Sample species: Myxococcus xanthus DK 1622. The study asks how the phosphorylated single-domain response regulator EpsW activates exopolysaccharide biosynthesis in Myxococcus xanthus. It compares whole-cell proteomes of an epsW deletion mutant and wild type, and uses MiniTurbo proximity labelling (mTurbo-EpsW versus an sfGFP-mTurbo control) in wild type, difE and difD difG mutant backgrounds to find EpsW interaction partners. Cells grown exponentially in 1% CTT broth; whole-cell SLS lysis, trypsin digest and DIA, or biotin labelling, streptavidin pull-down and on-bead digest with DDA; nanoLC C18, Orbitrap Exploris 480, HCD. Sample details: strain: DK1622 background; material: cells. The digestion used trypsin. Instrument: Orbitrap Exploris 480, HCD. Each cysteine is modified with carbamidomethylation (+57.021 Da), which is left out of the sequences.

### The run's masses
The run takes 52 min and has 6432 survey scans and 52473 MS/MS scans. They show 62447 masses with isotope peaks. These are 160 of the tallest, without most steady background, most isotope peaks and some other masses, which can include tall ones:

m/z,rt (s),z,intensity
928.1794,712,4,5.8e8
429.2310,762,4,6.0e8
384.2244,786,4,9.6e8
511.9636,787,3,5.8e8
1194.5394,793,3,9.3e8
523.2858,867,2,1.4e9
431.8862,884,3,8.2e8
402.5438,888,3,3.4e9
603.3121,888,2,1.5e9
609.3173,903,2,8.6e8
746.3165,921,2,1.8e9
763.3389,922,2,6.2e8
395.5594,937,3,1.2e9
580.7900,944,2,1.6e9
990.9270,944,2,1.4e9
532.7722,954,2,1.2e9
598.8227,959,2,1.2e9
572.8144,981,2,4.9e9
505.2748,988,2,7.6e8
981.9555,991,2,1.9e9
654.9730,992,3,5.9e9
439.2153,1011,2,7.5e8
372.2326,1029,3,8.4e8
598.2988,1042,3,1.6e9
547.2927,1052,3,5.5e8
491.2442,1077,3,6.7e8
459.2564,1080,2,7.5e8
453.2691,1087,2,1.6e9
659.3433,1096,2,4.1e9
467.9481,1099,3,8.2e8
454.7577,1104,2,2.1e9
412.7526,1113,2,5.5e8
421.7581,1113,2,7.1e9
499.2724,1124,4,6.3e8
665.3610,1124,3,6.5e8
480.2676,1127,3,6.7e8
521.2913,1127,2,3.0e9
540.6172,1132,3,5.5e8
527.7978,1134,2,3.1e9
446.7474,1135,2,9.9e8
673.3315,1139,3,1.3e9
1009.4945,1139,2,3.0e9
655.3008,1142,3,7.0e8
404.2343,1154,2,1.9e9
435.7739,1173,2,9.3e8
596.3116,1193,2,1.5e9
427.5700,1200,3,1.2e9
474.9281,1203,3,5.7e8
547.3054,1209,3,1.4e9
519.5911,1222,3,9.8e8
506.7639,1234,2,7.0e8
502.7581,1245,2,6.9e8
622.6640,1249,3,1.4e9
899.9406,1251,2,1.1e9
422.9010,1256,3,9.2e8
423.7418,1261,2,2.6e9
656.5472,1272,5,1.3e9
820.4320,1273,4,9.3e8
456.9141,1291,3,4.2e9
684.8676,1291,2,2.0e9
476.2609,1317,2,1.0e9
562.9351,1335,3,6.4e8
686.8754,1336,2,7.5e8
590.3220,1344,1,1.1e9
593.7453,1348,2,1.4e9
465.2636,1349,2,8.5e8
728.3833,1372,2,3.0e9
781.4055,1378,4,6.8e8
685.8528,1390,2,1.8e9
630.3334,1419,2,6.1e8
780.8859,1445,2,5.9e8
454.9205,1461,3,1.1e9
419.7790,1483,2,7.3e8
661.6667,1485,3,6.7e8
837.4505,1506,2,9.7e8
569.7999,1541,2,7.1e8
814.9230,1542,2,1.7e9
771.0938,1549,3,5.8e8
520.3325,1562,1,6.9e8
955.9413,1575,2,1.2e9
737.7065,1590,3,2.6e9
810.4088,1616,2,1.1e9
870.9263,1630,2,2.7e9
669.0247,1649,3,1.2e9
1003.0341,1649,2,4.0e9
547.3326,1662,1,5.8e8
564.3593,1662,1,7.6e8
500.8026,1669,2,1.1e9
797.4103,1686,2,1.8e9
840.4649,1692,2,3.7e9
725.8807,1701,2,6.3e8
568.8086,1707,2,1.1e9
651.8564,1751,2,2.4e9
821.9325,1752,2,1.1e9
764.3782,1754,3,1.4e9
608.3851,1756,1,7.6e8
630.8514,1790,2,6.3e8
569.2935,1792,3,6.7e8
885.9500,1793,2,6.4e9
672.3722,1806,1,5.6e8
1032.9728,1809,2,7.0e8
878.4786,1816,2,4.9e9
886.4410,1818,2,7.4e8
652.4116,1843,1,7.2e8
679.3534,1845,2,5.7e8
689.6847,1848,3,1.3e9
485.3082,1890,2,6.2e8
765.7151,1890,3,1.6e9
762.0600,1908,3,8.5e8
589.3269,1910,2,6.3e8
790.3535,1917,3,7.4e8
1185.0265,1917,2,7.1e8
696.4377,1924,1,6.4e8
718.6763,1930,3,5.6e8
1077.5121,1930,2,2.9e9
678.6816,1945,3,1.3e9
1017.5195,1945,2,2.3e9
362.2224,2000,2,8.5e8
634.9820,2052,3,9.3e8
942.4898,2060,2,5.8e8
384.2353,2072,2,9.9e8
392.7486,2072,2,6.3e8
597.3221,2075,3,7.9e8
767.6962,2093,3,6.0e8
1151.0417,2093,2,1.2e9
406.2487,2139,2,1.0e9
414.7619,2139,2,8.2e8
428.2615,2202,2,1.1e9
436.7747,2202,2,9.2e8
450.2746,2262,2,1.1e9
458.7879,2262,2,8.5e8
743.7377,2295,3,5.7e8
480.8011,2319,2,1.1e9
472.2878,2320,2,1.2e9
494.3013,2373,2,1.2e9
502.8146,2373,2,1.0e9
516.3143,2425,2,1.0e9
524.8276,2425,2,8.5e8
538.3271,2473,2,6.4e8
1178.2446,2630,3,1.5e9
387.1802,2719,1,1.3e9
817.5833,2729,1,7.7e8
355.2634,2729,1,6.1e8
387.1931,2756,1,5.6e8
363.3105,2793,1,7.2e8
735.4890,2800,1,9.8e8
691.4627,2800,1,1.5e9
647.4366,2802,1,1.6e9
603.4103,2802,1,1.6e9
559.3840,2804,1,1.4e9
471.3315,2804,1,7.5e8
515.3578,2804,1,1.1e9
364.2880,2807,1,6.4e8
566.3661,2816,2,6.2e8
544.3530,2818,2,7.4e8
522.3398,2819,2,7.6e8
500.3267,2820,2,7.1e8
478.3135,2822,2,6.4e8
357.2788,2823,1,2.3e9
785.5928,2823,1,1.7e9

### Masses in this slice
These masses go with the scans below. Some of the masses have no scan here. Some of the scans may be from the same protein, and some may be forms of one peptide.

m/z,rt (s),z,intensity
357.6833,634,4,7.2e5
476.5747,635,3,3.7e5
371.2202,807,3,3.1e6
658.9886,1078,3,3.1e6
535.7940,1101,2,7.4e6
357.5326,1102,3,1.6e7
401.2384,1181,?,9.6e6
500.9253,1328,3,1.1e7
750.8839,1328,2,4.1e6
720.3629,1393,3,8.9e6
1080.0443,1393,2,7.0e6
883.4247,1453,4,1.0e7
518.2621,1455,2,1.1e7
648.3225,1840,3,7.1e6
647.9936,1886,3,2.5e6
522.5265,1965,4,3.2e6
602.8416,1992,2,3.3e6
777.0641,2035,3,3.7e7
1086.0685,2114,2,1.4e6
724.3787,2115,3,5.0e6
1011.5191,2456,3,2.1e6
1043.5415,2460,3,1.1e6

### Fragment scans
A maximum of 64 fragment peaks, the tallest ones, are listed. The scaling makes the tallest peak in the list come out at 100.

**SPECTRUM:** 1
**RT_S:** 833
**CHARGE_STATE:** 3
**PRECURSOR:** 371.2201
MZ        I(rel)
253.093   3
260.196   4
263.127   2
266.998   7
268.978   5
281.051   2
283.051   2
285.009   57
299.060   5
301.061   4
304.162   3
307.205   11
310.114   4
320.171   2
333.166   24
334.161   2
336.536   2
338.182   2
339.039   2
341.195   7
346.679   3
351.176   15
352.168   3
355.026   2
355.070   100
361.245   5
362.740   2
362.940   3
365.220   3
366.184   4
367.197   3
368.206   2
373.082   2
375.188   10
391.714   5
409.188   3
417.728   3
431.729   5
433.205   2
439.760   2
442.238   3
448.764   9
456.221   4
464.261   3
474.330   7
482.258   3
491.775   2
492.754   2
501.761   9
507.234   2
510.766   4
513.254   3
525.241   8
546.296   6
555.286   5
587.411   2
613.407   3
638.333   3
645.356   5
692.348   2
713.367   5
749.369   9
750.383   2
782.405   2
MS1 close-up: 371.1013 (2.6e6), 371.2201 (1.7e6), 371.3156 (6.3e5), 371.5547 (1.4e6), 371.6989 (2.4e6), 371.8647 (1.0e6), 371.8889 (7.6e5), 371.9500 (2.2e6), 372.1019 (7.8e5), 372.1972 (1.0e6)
Explained peaks: 260.196 -> y2 +LK; 361.245 -> y3 +T; 474.330 -> y4 +I; 587.411 -> y5 +I; 362.740 -> y6 2+ +H; 448.764 -> y8 2+ +GD; 525.241 -> b5; 263.127 -> b5 2+; 638.333 -> b6 +I; 439.760 -> y8-H2O 2+; 507.234 -> b5-H2O; 367.197 -> b7-H2O 2+; 417.728 -> b8-H2O 2+; 365.220 -> precursor-H2O 3+
Plausible peptides:
- SKGDHIITLK (0.90)

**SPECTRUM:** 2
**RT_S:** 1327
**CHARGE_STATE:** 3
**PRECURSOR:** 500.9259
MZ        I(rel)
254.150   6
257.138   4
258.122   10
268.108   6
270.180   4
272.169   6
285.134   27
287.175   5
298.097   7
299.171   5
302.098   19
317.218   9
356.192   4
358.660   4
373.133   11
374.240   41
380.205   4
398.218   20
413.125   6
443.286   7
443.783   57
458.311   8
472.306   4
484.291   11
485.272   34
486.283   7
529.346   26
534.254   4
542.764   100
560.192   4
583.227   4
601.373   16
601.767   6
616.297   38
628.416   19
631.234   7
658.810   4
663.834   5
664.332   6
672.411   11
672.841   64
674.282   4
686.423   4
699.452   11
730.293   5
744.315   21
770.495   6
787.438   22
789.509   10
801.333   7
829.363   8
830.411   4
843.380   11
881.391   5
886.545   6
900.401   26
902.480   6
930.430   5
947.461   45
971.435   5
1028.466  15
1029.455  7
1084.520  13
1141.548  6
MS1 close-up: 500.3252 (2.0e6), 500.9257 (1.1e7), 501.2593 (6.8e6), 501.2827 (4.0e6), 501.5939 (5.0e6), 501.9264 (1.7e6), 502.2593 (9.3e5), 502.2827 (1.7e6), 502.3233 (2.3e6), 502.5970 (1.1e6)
Explained peaks: 317.218 -> y3 +IGK; 374.240 -> y4 +G; 601.373 -> y6 +VQ; 672.411 -> y7 +A; 787.438 -> y8 +D; 947.461 -> y9 +C; 1084.520 -> y10 +H; 542.764 -> y10 2+; 616.297 -> y11 2+ +F; 672.841 -> y12 2+ +L; 270.180 -> b3 +GVL; 829.363 -> b7; 900.401 -> b8 +A; 485.272 -> y5-NH3; 930.430 -> y9-NH3; 534.254 -> y10-NH3 2+; 663.834 -> y12-H2O 2+; 664.332 -> y12-NH3 2+; 257.138 -> internal-FH-CO; 285.134 -> internal-FH; 298.097 -> internal-HC; 299.171 -> internal-AVQ; 356.192 -> internal-AVQG; 398.218 -> internal-LFH; 413.125 -> internal-HCD; 560.192 -> internal-FHCD
Plausible peptides:
- GVLFHCDAVQGIGK (0.99)

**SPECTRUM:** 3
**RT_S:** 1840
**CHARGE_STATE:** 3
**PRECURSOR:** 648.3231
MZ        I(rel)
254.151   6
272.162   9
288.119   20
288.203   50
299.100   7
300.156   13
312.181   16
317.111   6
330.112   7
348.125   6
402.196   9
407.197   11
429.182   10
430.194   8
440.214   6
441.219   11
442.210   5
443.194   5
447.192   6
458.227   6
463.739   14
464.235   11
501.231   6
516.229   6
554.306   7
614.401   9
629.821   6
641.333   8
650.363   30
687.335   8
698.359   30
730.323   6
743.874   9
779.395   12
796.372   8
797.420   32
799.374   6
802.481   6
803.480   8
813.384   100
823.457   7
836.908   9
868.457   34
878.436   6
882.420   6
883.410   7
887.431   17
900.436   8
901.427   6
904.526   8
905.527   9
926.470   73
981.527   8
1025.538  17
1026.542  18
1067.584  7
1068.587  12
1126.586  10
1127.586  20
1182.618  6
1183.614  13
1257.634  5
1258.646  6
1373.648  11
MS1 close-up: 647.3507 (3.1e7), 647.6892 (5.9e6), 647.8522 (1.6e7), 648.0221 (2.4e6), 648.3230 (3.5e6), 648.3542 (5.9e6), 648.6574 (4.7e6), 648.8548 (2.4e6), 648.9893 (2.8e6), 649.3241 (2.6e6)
Explained peaks: 312.181 -> y2 +HR; 441.219 -> y3 +E; 554.306 -> y4 +L; 641.333 -> y5 +S; 698.359 -> y6 +G; 813.384 -> y7 +N(deam); 407.197 -> y7 2+; 926.470 -> y8 +I; 463.739 -> y8 2+; 1025.538 -> y9 +V; 1126.586 -> y10 +T; 1257.634 -> y11 +M; 272.162 -> b3 +GLT; 458.227 -> b5 +DA; 254.151 -> b3-H2O; 440.214 -> b5-H2O; 799.374 -> b8-H2O; 288.119 -> internal-TDA; 300.156 -> internal-DAL; 330.112 -> internal-DMT-H2O; 348.125 -> internal-DMT; 447.192 -> internal-DMTV; 1026.542 -> y9 13C; 1258.646 -> y11 13C
Plausible peptides:
- GLTDALDMTVIN(deam)GSLEHR (0.99)

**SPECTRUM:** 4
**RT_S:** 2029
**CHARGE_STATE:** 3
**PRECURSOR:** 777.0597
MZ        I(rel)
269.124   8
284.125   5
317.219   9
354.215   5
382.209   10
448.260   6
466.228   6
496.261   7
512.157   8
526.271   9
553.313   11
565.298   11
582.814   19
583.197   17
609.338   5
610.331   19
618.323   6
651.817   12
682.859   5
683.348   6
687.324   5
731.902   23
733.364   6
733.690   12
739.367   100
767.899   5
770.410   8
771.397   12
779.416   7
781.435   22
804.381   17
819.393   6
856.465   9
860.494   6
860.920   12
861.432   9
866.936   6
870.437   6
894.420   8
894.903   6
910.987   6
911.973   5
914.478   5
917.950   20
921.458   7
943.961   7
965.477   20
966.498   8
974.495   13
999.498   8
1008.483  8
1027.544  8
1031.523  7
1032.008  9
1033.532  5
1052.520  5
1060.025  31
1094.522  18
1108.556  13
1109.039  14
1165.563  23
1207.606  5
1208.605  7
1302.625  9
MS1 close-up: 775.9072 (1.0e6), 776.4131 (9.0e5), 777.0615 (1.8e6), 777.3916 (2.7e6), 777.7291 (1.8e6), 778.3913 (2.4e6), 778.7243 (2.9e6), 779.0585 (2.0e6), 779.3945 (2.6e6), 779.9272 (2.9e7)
Explained peaks: 317.219 -> y3 +GIK; 448.260 -> y4 +M; 779.416 -> y7 +SLM; 965.477 -> y9 +GE; 1094.522 -> y10 +E; 1165.563 -> y11 +A; 1302.625 -> y12 +H; 651.817 -> y12 2+; 687.324 -> y13 2+ +A; 804.381 -> y15 2+ +SF; 860.920 -> y16 2+ +I; 917.950 -> y17 2+ +N; 974.495 -> y18 2+ +L; 1031.523 -> y19 2+ +N; 1060.025 -> y20 2+ +G; 1108.556 -> y21 2+ +P; 739.367 -> y21 3+; 382.209 -> b4; 609.338 -> b6 +LN; 1027.544 -> b10; 582.814 -> b11 2+ +H; 618.323 -> b12 2+ +A; 682.859 -> b13 2+ +E; 819.393 -> b16 2+ +GES; 866.936 -> b17-H2O 2+; 354.215 -> a4; 771.397 -> precursor-NH3 3+; 269.124 -> internal-PGN
Plausible peptides:
- LPGNLNISFAHAEGESLMMGIK (0.99)

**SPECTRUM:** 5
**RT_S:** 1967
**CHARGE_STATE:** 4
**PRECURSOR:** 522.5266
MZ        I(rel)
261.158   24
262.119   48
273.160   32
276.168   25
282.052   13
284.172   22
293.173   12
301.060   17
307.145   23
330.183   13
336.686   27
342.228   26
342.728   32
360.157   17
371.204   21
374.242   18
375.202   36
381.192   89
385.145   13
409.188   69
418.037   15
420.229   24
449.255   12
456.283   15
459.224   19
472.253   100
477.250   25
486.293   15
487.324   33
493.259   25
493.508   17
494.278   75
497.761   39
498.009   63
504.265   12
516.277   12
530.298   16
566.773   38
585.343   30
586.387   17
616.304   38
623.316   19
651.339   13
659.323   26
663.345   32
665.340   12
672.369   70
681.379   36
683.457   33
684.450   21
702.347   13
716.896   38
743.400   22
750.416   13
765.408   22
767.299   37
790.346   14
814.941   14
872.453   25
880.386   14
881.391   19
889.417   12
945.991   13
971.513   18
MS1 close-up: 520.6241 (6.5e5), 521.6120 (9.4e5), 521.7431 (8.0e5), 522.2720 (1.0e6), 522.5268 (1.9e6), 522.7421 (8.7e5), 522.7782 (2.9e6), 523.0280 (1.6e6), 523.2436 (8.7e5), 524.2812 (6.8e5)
Explained peaks: 284.172 -> y2 +HK; 371.204 -> y3 +S; 472.253 -> y4 +T; 585.343 -> y5 +I; 293.173 -> y5 2+; 672.369 -> y6 +S; 336.686 -> y6 2+; 743.400 -> y7 +A; 971.513 -> y9 +DL; 765.408 -> y14 2+; 814.941 -> y15 2+ +V; 872.453 -> y16 2+ +D; 945.991 -> y17 2+ +F; 663.345 -> y18 3+ +P; 497.761 -> y18 4+; 459.224 -> b4; 889.417 -> b8; 616.304 -> b11 2+ +KVD; 420.229 -> y8-NH3 2+; 477.250 -> y9-H2O 2+; 360.157 -> internal-PFD; 456.283 -> internal-KVDL; 498.009 -> y18 4+ 13C
Plausible peptides:
- VPFDVEAMKVDLASITSHK (0.99)

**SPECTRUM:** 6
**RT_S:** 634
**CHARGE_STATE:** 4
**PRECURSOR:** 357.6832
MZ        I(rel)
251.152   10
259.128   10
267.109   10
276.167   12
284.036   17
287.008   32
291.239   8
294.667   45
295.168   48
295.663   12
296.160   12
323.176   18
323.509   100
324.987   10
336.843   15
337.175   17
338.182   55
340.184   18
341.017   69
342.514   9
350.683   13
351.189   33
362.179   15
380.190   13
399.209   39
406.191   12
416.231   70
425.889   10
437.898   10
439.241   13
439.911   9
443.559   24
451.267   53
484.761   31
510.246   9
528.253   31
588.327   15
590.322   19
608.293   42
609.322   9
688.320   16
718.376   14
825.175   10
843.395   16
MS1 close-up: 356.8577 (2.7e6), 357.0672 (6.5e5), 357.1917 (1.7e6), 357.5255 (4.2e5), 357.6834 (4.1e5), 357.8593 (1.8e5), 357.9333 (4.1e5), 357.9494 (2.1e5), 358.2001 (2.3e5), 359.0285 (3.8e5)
Explained peaks: 399.209 -> y3 +SHR; 528.253 -> y4 +E; 843.395 -> y7 +SDL; 608.293 -> y10 2+ +DKE; 443.559 -> y11 3+ +L; 510.246 -> y4-H2O
Plausible peptides:
- VLDKESDLESHR (0.90)

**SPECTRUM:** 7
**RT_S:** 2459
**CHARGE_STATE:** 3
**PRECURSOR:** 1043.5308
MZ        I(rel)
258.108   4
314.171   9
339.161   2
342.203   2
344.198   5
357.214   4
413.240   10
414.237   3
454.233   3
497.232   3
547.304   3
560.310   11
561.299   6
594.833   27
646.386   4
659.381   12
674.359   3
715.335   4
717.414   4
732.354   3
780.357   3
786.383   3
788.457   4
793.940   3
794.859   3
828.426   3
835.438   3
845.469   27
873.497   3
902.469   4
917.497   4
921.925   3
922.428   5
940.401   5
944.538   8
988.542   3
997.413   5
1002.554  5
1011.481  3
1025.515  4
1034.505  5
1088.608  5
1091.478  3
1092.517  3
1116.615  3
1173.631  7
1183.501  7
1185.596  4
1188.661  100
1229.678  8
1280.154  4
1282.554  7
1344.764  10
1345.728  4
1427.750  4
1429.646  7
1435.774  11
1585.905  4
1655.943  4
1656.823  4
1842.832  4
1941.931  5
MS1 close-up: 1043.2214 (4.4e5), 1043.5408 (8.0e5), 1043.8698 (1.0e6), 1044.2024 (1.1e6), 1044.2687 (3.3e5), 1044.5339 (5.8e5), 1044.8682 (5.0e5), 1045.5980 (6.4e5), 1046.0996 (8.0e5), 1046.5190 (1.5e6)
Explained peaks: 646.386 -> y6; 717.414 -> y7 +A; 788.457 -> y8 +A; 845.469 -> y9 +G; 944.538 -> y10 +V; 1188.661 -> y12 +PF; 594.833 -> y12 2+; 1344.764 -> y14 +GV; 1585.905 -> y16 +LQ; 314.171 -> b3 +AEL; 413.240 -> b4 +V; 560.310 -> b5 +F; 659.381 -> b6 +V; 902.469 -> b9 +GEG; 1185.596 -> b12 +PGE; 414.237 -> y9-H2O 2+; 342.203 -> internal-ELV; 344.198 -> internal-VPF
Plausible peptides:
- AELVFVGEGPGENEDLQGVPFVGAAGDLLTK (0.90)

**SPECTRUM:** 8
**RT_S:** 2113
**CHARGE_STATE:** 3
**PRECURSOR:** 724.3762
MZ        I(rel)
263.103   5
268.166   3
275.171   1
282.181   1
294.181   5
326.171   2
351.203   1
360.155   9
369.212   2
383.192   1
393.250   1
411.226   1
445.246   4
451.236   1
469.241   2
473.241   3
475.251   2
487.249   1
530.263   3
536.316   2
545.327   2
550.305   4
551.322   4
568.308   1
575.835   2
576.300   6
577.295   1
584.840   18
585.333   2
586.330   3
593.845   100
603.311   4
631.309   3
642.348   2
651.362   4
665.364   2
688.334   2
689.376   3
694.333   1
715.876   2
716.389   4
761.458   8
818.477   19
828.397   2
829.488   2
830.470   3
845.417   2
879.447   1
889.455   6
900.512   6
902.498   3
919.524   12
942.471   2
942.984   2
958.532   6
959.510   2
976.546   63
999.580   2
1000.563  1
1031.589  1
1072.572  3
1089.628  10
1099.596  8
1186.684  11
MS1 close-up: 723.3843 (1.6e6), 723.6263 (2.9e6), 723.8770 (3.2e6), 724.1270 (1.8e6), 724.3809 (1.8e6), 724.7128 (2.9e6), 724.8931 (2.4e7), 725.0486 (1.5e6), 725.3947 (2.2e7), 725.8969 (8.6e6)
Explained peaks: 576.300 -> y5; 689.376 -> y6 +I; 889.455 -> y8 +AE; 1099.596 -> y10 +PI; 550.305 -> y10 2+; 845.417 -> b8; 828.397 -> b8-NH3
Plausible peptides:
- FANNEIGVVQPIAEIGALCR (0.45)

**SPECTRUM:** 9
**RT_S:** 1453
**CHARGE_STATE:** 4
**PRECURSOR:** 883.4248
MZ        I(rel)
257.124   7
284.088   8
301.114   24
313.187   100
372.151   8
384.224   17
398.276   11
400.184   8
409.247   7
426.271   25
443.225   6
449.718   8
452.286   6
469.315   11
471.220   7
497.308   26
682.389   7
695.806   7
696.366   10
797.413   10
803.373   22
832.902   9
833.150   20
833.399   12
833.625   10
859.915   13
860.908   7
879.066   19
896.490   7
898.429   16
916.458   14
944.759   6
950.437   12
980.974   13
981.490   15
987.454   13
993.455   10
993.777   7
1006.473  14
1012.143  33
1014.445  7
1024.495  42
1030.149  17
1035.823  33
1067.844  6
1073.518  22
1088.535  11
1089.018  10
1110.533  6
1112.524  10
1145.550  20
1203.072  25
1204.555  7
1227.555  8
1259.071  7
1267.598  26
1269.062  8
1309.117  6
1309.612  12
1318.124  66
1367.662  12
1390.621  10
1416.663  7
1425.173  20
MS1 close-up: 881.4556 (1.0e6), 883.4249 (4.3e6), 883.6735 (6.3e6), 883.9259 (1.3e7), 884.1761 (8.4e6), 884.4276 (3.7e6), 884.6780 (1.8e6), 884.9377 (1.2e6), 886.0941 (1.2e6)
Explained peaks: 696.366 -> y5; 898.429 -> y7 +SD; 449.718 -> y7 2+; 1112.524 -> y9 +VD; 1227.555 -> y10 +D; 1390.621 -> y11 +Y; 695.806 -> y11 2+; 803.373 -> y13 2+ +SK; 859.915 -> y14 2+ +L; 916.458 -> y15 2+ +L; 980.974 -> y16 2+ +E; 1024.495 -> y17 2+ +S; 1088.535 -> y18 2+ +Q; 1145.550 -> y19 2+ +N; 1203.072 -> y20 2+ +D; 1267.598 -> y21 2+ +E; 1318.124 -> y22 2+ +T; 879.066 -> y22 3+; 1367.662 -> y23 2+ +V; 1425.173 -> y24 2+ +D; 950.437 -> y24 3+; 1012.143 -> y26 3+ +GQ; 1035.823 -> y27 3+ +A; 1073.518 -> y28 3+ +L; 313.187 -> b3 +LAQ; 426.271 -> b4 +L; 497.308 -> b5 +A; 682.389 -> b7 +GQ; 797.413 -> b8 +D; 896.490 -> b9 +V; 1259.071 -> y21-NH3 2+; 1309.117 -> y22-H2O 2+; 1309.612 -> y22-NH3 2+; 1416.663 -> y24-NH3 2+; 409.247 -> b4-NH3; 398.276 -> a4; 469.315 -> a5; 257.124 -> internal-AGQ; 301.114 -> internal-GQD; 372.151 -> internal-AGQD; 384.224 -> internal-AQLA; 400.184 -> internal-GQDV
Plausible peptides:
- LAQLAGQDVTEDNQSELLSKYDVDSDETYRK (0.99)

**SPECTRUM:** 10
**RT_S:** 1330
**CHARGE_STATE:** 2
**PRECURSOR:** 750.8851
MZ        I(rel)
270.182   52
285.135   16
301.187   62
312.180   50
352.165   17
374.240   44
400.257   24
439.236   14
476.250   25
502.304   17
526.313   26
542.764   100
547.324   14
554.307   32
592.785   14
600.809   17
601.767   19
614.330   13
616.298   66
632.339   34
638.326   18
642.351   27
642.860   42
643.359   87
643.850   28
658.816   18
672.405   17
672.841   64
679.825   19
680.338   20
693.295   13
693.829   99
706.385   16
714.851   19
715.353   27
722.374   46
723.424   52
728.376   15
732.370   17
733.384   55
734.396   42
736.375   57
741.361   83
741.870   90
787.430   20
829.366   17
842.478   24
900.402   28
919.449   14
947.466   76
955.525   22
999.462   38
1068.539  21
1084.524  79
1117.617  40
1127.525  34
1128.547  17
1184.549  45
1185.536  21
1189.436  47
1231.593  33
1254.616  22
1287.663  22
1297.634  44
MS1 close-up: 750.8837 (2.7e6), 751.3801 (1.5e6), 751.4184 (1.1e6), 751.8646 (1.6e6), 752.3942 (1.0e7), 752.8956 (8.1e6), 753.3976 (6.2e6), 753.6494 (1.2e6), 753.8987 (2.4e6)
Same neutral mass as scan 2, in a different charge state and at about the same time. The peaks in common include scan 2's y4, y7, y8, y9, y10, y10 2+, y11 2+ and y12 2+.
Explained peaks: 374.240 -> y4; 502.304 -> y5 +Q; 672.405 -> y7 +AV; 787.430 -> y8 +D; 947.466 -> y9 +C; 1084.524 -> y10 +H; 542.764 -> y10 2+; 1231.593 -> y11 +F; 616.298 -> y11 2+; 672.841 -> y12 2+ +L; 722.374 -> y13 2+ +V; 270.182 -> b3 +GVL; 554.307 -> b5 +FH; 829.366 -> b7 +CD; 900.402 -> b8 +A; 999.462 -> b9 +V; 1127.525 -> b10 +Q; 1184.549 -> b11 +G; 592.785 -> b11 2+; 1297.634 -> b12 +I; 526.313 -> a5; 741.870 -> precursor-H2O 2+; 285.135 -> internal-FH
Plausible peptides:
- GVLFHCDAVQGIGK (0.99)

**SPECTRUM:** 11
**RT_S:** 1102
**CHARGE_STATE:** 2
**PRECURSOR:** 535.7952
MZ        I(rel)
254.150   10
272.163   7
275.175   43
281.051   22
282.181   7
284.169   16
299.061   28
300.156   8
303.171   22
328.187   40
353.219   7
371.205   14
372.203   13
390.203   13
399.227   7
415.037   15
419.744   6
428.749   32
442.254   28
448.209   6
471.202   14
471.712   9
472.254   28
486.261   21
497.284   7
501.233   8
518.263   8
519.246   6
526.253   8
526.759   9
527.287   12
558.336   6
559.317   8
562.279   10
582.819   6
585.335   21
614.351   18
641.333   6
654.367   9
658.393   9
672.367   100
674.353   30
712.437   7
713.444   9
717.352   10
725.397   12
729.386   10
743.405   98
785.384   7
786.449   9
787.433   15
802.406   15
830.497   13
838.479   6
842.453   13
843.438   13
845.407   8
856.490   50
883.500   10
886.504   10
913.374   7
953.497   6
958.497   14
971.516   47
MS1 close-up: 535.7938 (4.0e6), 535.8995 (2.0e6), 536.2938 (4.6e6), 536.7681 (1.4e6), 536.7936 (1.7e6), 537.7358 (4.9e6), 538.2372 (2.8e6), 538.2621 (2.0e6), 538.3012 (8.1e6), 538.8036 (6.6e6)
Against scan 5, this peptide measures about 1016.50 Da lighter. The peaks in common include that scan's y2, y3, y4, y5, y6, y7 and y9.
Explained peaks: 284.169 -> y2 +HK; 371.205 -> y3 +S; 472.254 -> y4 +T; 585.335 -> y5 +I; 672.367 -> y6 +S; 743.405 -> y7 +A; 372.203 -> y7 2+; 856.490 -> y8 +L; 428.749 -> y8 2+; 971.516 -> y9 +D; 328.187 -> b3 +VDL; 399.227 -> b4 +A; 486.261 -> b5 +S; 725.397 -> y7-H2O; 838.479 -> y8-H2O; 419.744 -> y8-H2O 2+; 953.497 -> y9-H2O; 527.287 -> precursor-NH3 2+; 254.150 -> internal-LAS-H2O; 272.163 -> internal-LAS; 300.156 -> internal-DLA
Plausible peptides:
- VDLASITSHK (0.99)

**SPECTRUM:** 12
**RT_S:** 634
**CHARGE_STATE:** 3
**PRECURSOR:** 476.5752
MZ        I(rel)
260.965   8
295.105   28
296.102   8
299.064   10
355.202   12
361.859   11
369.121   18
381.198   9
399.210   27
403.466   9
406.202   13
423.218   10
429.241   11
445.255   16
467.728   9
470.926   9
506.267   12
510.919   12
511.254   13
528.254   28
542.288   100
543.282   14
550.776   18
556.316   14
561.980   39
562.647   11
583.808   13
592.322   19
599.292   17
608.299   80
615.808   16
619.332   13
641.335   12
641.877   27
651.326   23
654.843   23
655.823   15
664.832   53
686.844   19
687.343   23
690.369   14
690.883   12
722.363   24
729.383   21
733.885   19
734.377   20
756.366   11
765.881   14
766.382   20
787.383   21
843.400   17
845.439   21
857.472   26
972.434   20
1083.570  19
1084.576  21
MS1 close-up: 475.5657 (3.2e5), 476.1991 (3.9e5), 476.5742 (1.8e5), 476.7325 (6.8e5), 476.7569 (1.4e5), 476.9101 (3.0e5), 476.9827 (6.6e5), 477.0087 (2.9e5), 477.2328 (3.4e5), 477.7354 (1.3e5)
Same neutral mass as scan 6, at another charge and at about the same time. The peaks in common include that scan's y3, y4 and y7.
Explained peaks: 399.210 -> y3 +SHR; 528.254 -> y4 +E; 641.335 -> y5 +L; 756.366 -> y6 +D; 843.400 -> y7 +S; 972.434 -> y8 +E; 550.776 -> y9 2+ +K; 664.832 -> y11 2+ +LD; 787.383 -> b7; 381.198 -> y3-H2O; 655.823 -> y11-H2O 2+
Plausible peptides:
- VLDKESDLESHR (0.99)
Probable second peptide in the scan: SQGTSAAAM(ox)PEKHFQAAR (4+, m/z 476.73): 445.255 -> y4; 592.322 -> y5; 729.383 -> y6; 857.472 -> y7; 1083.570 -> y9

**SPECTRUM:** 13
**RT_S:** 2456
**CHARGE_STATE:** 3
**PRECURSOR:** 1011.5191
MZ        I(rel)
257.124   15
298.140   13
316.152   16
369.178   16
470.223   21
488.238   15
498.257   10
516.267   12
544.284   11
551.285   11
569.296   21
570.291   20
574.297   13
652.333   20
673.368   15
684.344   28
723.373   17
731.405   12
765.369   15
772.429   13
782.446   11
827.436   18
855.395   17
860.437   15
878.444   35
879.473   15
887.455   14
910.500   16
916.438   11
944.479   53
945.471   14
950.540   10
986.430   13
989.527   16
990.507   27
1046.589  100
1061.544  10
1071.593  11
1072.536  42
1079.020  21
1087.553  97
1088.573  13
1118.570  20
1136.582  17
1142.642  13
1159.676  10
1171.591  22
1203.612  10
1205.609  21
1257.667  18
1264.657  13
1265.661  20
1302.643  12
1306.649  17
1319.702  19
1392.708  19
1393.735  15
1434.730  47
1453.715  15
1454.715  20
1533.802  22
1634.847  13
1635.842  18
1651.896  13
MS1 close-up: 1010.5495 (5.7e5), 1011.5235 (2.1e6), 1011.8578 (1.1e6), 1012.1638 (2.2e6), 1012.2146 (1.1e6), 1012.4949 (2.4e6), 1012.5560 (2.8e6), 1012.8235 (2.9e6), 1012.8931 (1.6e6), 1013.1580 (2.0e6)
Explained peaks: 990.507 -> y9; 1061.544 -> y10 +A; 1118.570 -> y11 +G; 1205.609 -> y12 +S; 1306.649 -> y13 +T; 1453.715 -> y14 +F; 257.124 -> b2 +QQ; 782.446 -> b7; 910.500 -> b9 +GA; 652.333 -> b6-NH3; 1454.715 -> y14 13C
Plausible peptides:
- QQVAELIGAAEQEIVFTSGATESDNLAIK (0.90)
Probable second peptide in the scan: DVTATVDCIPLIASSIMSK (2+, m/z 1011.02): 316.152 -> b3; 488.238 -> b5; 723.373 -> y7; 1046.589 -> y10; 1159.676 -> y11; 1319.702 -> y12; 1434.730 -> y13; 1533.802 -> y14; 1634.847 -> y15

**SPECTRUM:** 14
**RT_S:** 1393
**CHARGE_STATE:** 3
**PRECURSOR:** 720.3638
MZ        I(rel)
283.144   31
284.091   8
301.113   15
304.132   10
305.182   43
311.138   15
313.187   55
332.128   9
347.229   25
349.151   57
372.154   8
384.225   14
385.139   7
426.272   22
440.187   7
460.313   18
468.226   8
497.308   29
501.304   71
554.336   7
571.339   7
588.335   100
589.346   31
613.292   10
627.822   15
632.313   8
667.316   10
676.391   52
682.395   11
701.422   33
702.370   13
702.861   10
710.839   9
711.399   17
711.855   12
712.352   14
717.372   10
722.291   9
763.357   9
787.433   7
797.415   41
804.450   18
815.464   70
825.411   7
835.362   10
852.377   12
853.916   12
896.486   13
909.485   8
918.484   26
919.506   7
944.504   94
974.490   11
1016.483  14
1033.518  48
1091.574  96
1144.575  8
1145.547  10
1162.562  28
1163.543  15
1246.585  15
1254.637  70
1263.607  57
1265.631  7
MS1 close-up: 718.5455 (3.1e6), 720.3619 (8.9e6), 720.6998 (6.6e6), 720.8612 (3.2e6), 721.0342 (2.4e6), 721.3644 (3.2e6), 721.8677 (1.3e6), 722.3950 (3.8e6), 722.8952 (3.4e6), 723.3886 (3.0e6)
Against scan 9, this peptide measures about 1371.60 Da lighter. Recurring here: scan 9's b3, b4, b5, b7, b8 and b9. Shifted by that mass, divided by the ion's charge: scan 9's y22 2+ to 632.313 (y11 2+ here).
Explained peaks: 347.229 -> y3 +LSK; 460.313 -> y4 +L; 676.391 -> y6 +SE; 804.450 -> y7 +Q; 918.484 -> y8 +N; 1033.518 -> y9 +D; 1162.562 -> y10 +E; 1263.607 -> y11 +T; 632.313 -> y11 2+; 313.187 -> b3 +LAQ; 426.272 -> b4 +L; 497.308 -> b5 +A; 554.336 -> b6 +G; 682.395 -> b7 +Q; 797.415 -> b8 +D; 896.486 -> b9 +V; 571.339 -> y5-H2O; 787.433 -> y7-NH3; 1016.483 -> y9-NH3; 1145.547 -> y10-NH3; 1246.585 -> y11-NH3; 301.113 -> internal-GQD; 372.154 -> internal-AGQD; 384.225 -> internal-AQLA
Plausible peptides:
- LAQLAGQDVTEDNQSELLSK (0.99)

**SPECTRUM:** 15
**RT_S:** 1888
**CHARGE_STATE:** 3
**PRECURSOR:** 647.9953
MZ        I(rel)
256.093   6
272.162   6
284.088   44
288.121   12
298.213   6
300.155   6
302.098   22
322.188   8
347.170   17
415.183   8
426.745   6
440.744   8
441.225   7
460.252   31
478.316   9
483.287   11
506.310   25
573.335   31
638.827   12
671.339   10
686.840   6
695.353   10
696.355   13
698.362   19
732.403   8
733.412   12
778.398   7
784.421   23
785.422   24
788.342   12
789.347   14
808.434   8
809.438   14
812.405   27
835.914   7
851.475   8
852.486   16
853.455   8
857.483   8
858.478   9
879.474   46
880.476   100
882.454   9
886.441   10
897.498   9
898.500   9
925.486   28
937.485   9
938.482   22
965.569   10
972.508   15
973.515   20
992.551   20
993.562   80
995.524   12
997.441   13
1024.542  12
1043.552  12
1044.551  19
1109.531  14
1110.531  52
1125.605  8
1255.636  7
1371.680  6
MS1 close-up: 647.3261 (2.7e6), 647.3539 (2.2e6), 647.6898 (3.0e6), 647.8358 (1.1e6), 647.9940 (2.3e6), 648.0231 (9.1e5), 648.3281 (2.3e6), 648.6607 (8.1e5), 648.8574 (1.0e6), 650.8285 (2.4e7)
Against scan 3, this peptide measures about 0.98 Da lighter. The peaks in common include that scan's b3, y3 and y6. Shifted by that mass: scan 3's y7 to 812.405, y8 to 925.486, y9 to 1024.542, y10 to 1125.605.
Explained peaks: 441.225 -> y3 +EHR; 698.362 -> y6 +GSL; 812.405 -> y7 +N; 925.486 -> y8 +I; 1024.542 -> y9 +V; 1125.605 -> y10 +T; 1371.680 -> y12 +DM; 778.398 -> y14 2+ +AL; 835.914 -> y15 2+ +D; 886.441 -> y16 2+ +T; 272.162 -> b3 +GLT
Plausible peptides:
- GLTDALDMTVINGSLEHR (0.90)

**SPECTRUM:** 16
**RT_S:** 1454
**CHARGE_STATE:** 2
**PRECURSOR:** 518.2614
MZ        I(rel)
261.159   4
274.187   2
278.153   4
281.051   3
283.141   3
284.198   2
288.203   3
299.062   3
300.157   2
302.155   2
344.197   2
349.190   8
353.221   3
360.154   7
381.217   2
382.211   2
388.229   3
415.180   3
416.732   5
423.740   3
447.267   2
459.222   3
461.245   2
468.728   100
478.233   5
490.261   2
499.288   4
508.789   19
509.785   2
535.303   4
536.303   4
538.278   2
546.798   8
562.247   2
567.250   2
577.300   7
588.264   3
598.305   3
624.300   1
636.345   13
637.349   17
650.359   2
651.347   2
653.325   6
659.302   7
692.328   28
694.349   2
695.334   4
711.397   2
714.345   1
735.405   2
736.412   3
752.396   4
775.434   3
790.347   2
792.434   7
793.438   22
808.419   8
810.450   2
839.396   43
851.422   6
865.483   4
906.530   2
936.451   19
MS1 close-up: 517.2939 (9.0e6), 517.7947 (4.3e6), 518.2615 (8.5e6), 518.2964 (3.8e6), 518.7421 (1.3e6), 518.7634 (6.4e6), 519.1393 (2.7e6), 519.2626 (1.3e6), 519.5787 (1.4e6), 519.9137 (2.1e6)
Explained peaks: 278.153 -> y2 +MK; 349.190 -> y3 +A; 478.233 -> y4 +E; 577.300 -> y5 +V; 692.328 -> y6 +D; 839.396 -> y7 +F; 936.451 -> y8 +P; 468.728 -> y8 2+; 344.197 -> b3 +VPF; 459.222 -> b4 +D; 300.157 -> internal-VEA; 360.154 -> internal-PFD; 415.180 -> internal-DVEA; 588.264 -> internal-PFDVE; 659.302 -> internal-PFDVEA
Plausible peptides:
- VPFDVEAMK (0.99)

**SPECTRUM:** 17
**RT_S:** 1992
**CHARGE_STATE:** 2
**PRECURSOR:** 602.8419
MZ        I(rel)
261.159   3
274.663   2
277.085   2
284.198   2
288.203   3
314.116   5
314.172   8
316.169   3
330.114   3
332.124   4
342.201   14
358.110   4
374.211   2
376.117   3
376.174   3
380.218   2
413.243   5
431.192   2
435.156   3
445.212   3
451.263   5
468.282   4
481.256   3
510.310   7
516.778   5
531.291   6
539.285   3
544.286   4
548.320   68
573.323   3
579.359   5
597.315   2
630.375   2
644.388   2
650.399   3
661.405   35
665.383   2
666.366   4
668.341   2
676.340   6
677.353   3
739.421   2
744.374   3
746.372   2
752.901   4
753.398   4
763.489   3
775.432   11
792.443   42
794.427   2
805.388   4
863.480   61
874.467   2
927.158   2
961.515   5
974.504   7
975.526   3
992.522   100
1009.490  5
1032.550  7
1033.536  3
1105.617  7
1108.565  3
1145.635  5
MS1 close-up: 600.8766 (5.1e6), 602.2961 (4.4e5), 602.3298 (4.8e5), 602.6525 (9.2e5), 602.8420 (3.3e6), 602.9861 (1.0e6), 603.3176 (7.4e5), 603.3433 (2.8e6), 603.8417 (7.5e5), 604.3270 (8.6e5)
Explained peaks: 288.203 -> y2 +LR; 451.263 -> y3 +Y; 548.320 -> y4 +P; 661.405 -> y5 +L; 792.443 -> y6 +M; 863.480 -> y7 +A; 992.522 -> y8 +E; 1105.617 -> y9 +L; 342.201 -> b3 +VLE; 413.243 -> b4 +A; 544.286 -> b5 +M; 531.291 -> y4-NH3; 974.504 -> y8-H2O; 314.172 -> internal-LEA; 316.169 -> internal-AML; 445.212 -> internal-LEAM
Plausible peptides:
- VLEAMLPYLR (0.99)

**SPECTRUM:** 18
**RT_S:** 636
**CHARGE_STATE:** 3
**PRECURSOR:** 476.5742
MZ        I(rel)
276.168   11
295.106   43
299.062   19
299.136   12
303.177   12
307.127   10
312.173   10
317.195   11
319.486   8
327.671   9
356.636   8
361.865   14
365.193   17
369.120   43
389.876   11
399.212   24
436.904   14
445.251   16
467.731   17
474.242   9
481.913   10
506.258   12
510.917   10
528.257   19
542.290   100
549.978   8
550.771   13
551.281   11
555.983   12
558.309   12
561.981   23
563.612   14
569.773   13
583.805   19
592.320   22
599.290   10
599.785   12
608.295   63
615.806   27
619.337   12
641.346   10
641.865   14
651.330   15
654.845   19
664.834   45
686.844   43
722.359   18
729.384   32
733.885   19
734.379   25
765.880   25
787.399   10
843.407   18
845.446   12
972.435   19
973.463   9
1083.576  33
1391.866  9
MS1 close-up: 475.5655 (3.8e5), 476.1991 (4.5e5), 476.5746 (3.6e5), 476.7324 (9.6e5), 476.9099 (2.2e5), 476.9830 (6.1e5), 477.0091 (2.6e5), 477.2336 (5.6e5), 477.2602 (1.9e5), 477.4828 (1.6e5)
The same neutral mass as scan 6, at another charge and at about the same time. Shared peaks include scan 6's y3, y4, y7 and y10 2+.
Explained peaks: 312.173 -> y2 +HR; 399.212 -> y3 +S; 528.257 -> y4 +E; 641.346 -> y5 +L; 843.407 -> y7 +SD; 972.435 -> y8 +E; 550.771 -> y9 2+ +K; 608.295 -> y10 2+ +D; 664.834 -> y11 2+ +L; 787.399 -> b7; 599.290 -> y10-H2O 2+; 599.785 -> y10-NH3 2+; 327.671 -> b6-H2O 2+; 506.258 -> b9-H2O 2+
Plausible peptides:
- VLDKESDLESHR (0.99)

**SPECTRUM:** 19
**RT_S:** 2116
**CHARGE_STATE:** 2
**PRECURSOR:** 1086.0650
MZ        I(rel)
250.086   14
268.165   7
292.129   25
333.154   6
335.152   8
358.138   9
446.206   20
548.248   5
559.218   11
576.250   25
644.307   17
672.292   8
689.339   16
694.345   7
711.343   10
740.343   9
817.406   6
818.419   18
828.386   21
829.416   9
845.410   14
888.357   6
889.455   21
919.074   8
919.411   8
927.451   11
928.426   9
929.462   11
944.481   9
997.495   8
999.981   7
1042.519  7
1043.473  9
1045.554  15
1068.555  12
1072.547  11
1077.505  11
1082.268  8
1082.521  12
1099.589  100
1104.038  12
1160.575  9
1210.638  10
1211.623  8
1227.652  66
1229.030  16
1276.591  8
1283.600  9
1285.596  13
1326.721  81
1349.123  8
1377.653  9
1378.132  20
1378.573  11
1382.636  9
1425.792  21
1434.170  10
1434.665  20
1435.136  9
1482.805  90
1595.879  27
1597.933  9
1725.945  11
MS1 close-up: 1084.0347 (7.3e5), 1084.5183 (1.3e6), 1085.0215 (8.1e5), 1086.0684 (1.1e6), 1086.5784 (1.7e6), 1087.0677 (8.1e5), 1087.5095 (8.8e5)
Explained peaks: 335.152 -> y2 +CR; 818.419 -> y7; 889.455 -> y8 +A; 1099.589 -> y10 +PI; 1227.652 -> y11 +Q; 1326.721 -> y12 +V; 1425.792 -> y13 +V; 1482.805 -> y14 +G; 1595.879 -> y15 +I; 333.154 -> b3 +FAN; 576.250 -> b5 +NE; 689.339 -> b6 +I; 845.410 -> b8 +GV; 944.481 -> b9 +V; 1072.547 -> b10 +Q; 1210.638 -> y11-NH3; 559.218 -> b5-NH3; 672.292 -> b6-NH3; 828.386 -> b8-NH3; 927.451 -> b9-NH3; 548.248 -> a5; 358.138 -> internal-NNE
Plausible peptides:
- FANNEIGVVQPIAEIGALCR (0.99)

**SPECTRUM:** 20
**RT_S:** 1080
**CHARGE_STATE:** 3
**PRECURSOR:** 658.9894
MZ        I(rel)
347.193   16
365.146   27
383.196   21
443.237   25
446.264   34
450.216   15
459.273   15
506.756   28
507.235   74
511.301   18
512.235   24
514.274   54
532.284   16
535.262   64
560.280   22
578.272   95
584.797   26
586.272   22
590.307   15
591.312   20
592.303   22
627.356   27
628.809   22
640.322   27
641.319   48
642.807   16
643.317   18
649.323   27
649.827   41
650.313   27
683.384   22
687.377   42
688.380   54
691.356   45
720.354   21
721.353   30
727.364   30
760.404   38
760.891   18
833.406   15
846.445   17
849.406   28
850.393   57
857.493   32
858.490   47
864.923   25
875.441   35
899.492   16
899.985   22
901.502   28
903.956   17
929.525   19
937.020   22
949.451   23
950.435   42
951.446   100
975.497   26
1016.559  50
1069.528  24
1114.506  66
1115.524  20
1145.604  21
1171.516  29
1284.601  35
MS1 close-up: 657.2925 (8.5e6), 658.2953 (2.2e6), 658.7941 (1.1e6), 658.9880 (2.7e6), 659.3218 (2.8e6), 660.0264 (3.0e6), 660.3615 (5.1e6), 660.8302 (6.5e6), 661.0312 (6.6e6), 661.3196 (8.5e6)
Explained peaks: no assignments
Plausible peptides: no confident match

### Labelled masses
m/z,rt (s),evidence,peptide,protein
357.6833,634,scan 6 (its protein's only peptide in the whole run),VLDKESDLESHR,DUF4440 domain-containing protein (Q1CZY6) (rests on one peptide)
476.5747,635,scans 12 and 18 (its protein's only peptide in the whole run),VLDKESDLESHR,DUF4440 domain-containing protein (Q1CZY6) (rests on one peptide)
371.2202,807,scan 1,SKGDHIITLK,iscS
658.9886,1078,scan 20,unknown,-
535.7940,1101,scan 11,VDLASITSHK,iscS
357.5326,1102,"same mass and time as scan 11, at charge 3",VDLASITSHK,iscS
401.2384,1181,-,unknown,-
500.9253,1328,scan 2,GVLFHCDAVQGIGK,iscS
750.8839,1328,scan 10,GVLFHCDAVQGIGK,iscS
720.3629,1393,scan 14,LAQLAGQDVTEDNQSELLSK,iscS
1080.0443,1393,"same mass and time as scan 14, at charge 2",LAQLAGQDVTEDNQSELLSK,iscS
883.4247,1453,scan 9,LAQLAGQDVTEDNQSELLSKYDVDSDETYRK,iscS
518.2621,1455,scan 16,VPFDVEAMK,iscS
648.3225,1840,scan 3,GLTDALDMTVIN(deam)GSLEHR,iscS
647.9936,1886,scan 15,GLTDALDMTVINGSLEHR,iscS
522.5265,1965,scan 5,VPFDVEAMKVDLASITSHK,iscS
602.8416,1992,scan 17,VLEAMLPYLR,iscS
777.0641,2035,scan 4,LPGNLNISFAHAEGESLMMGIK,iscS
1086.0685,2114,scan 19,FANNEIGVVQPIAEIGALCR,iscS
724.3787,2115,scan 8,FANNEIGVVQPIAEIGALCR (only a guess),"iscS, if the peptide is right"
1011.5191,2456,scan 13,QQVAELIGAAEQEIVFTSGATESDNLAIK,iscS
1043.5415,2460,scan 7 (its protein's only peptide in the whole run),AELVFVGEGPGENEDLQGVPFVGAAGDLLTK,Type-4 uracil-DNA glycosylase (Q1D457) (rests on one peptide)

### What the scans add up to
- Scans 1, 2, 3, 4, 5, 9, 10, 11, 13, 14, 15, 16, 17 and 19: 12 peptides of Cysteine desulfurase IscS (iscS, Q1D2G6). These scans cover residues 24-33, 59-87, 95-104, 133-163, 205-224, 227-259 and 333-372 of its 458 residues. Scan 8 may belong here too.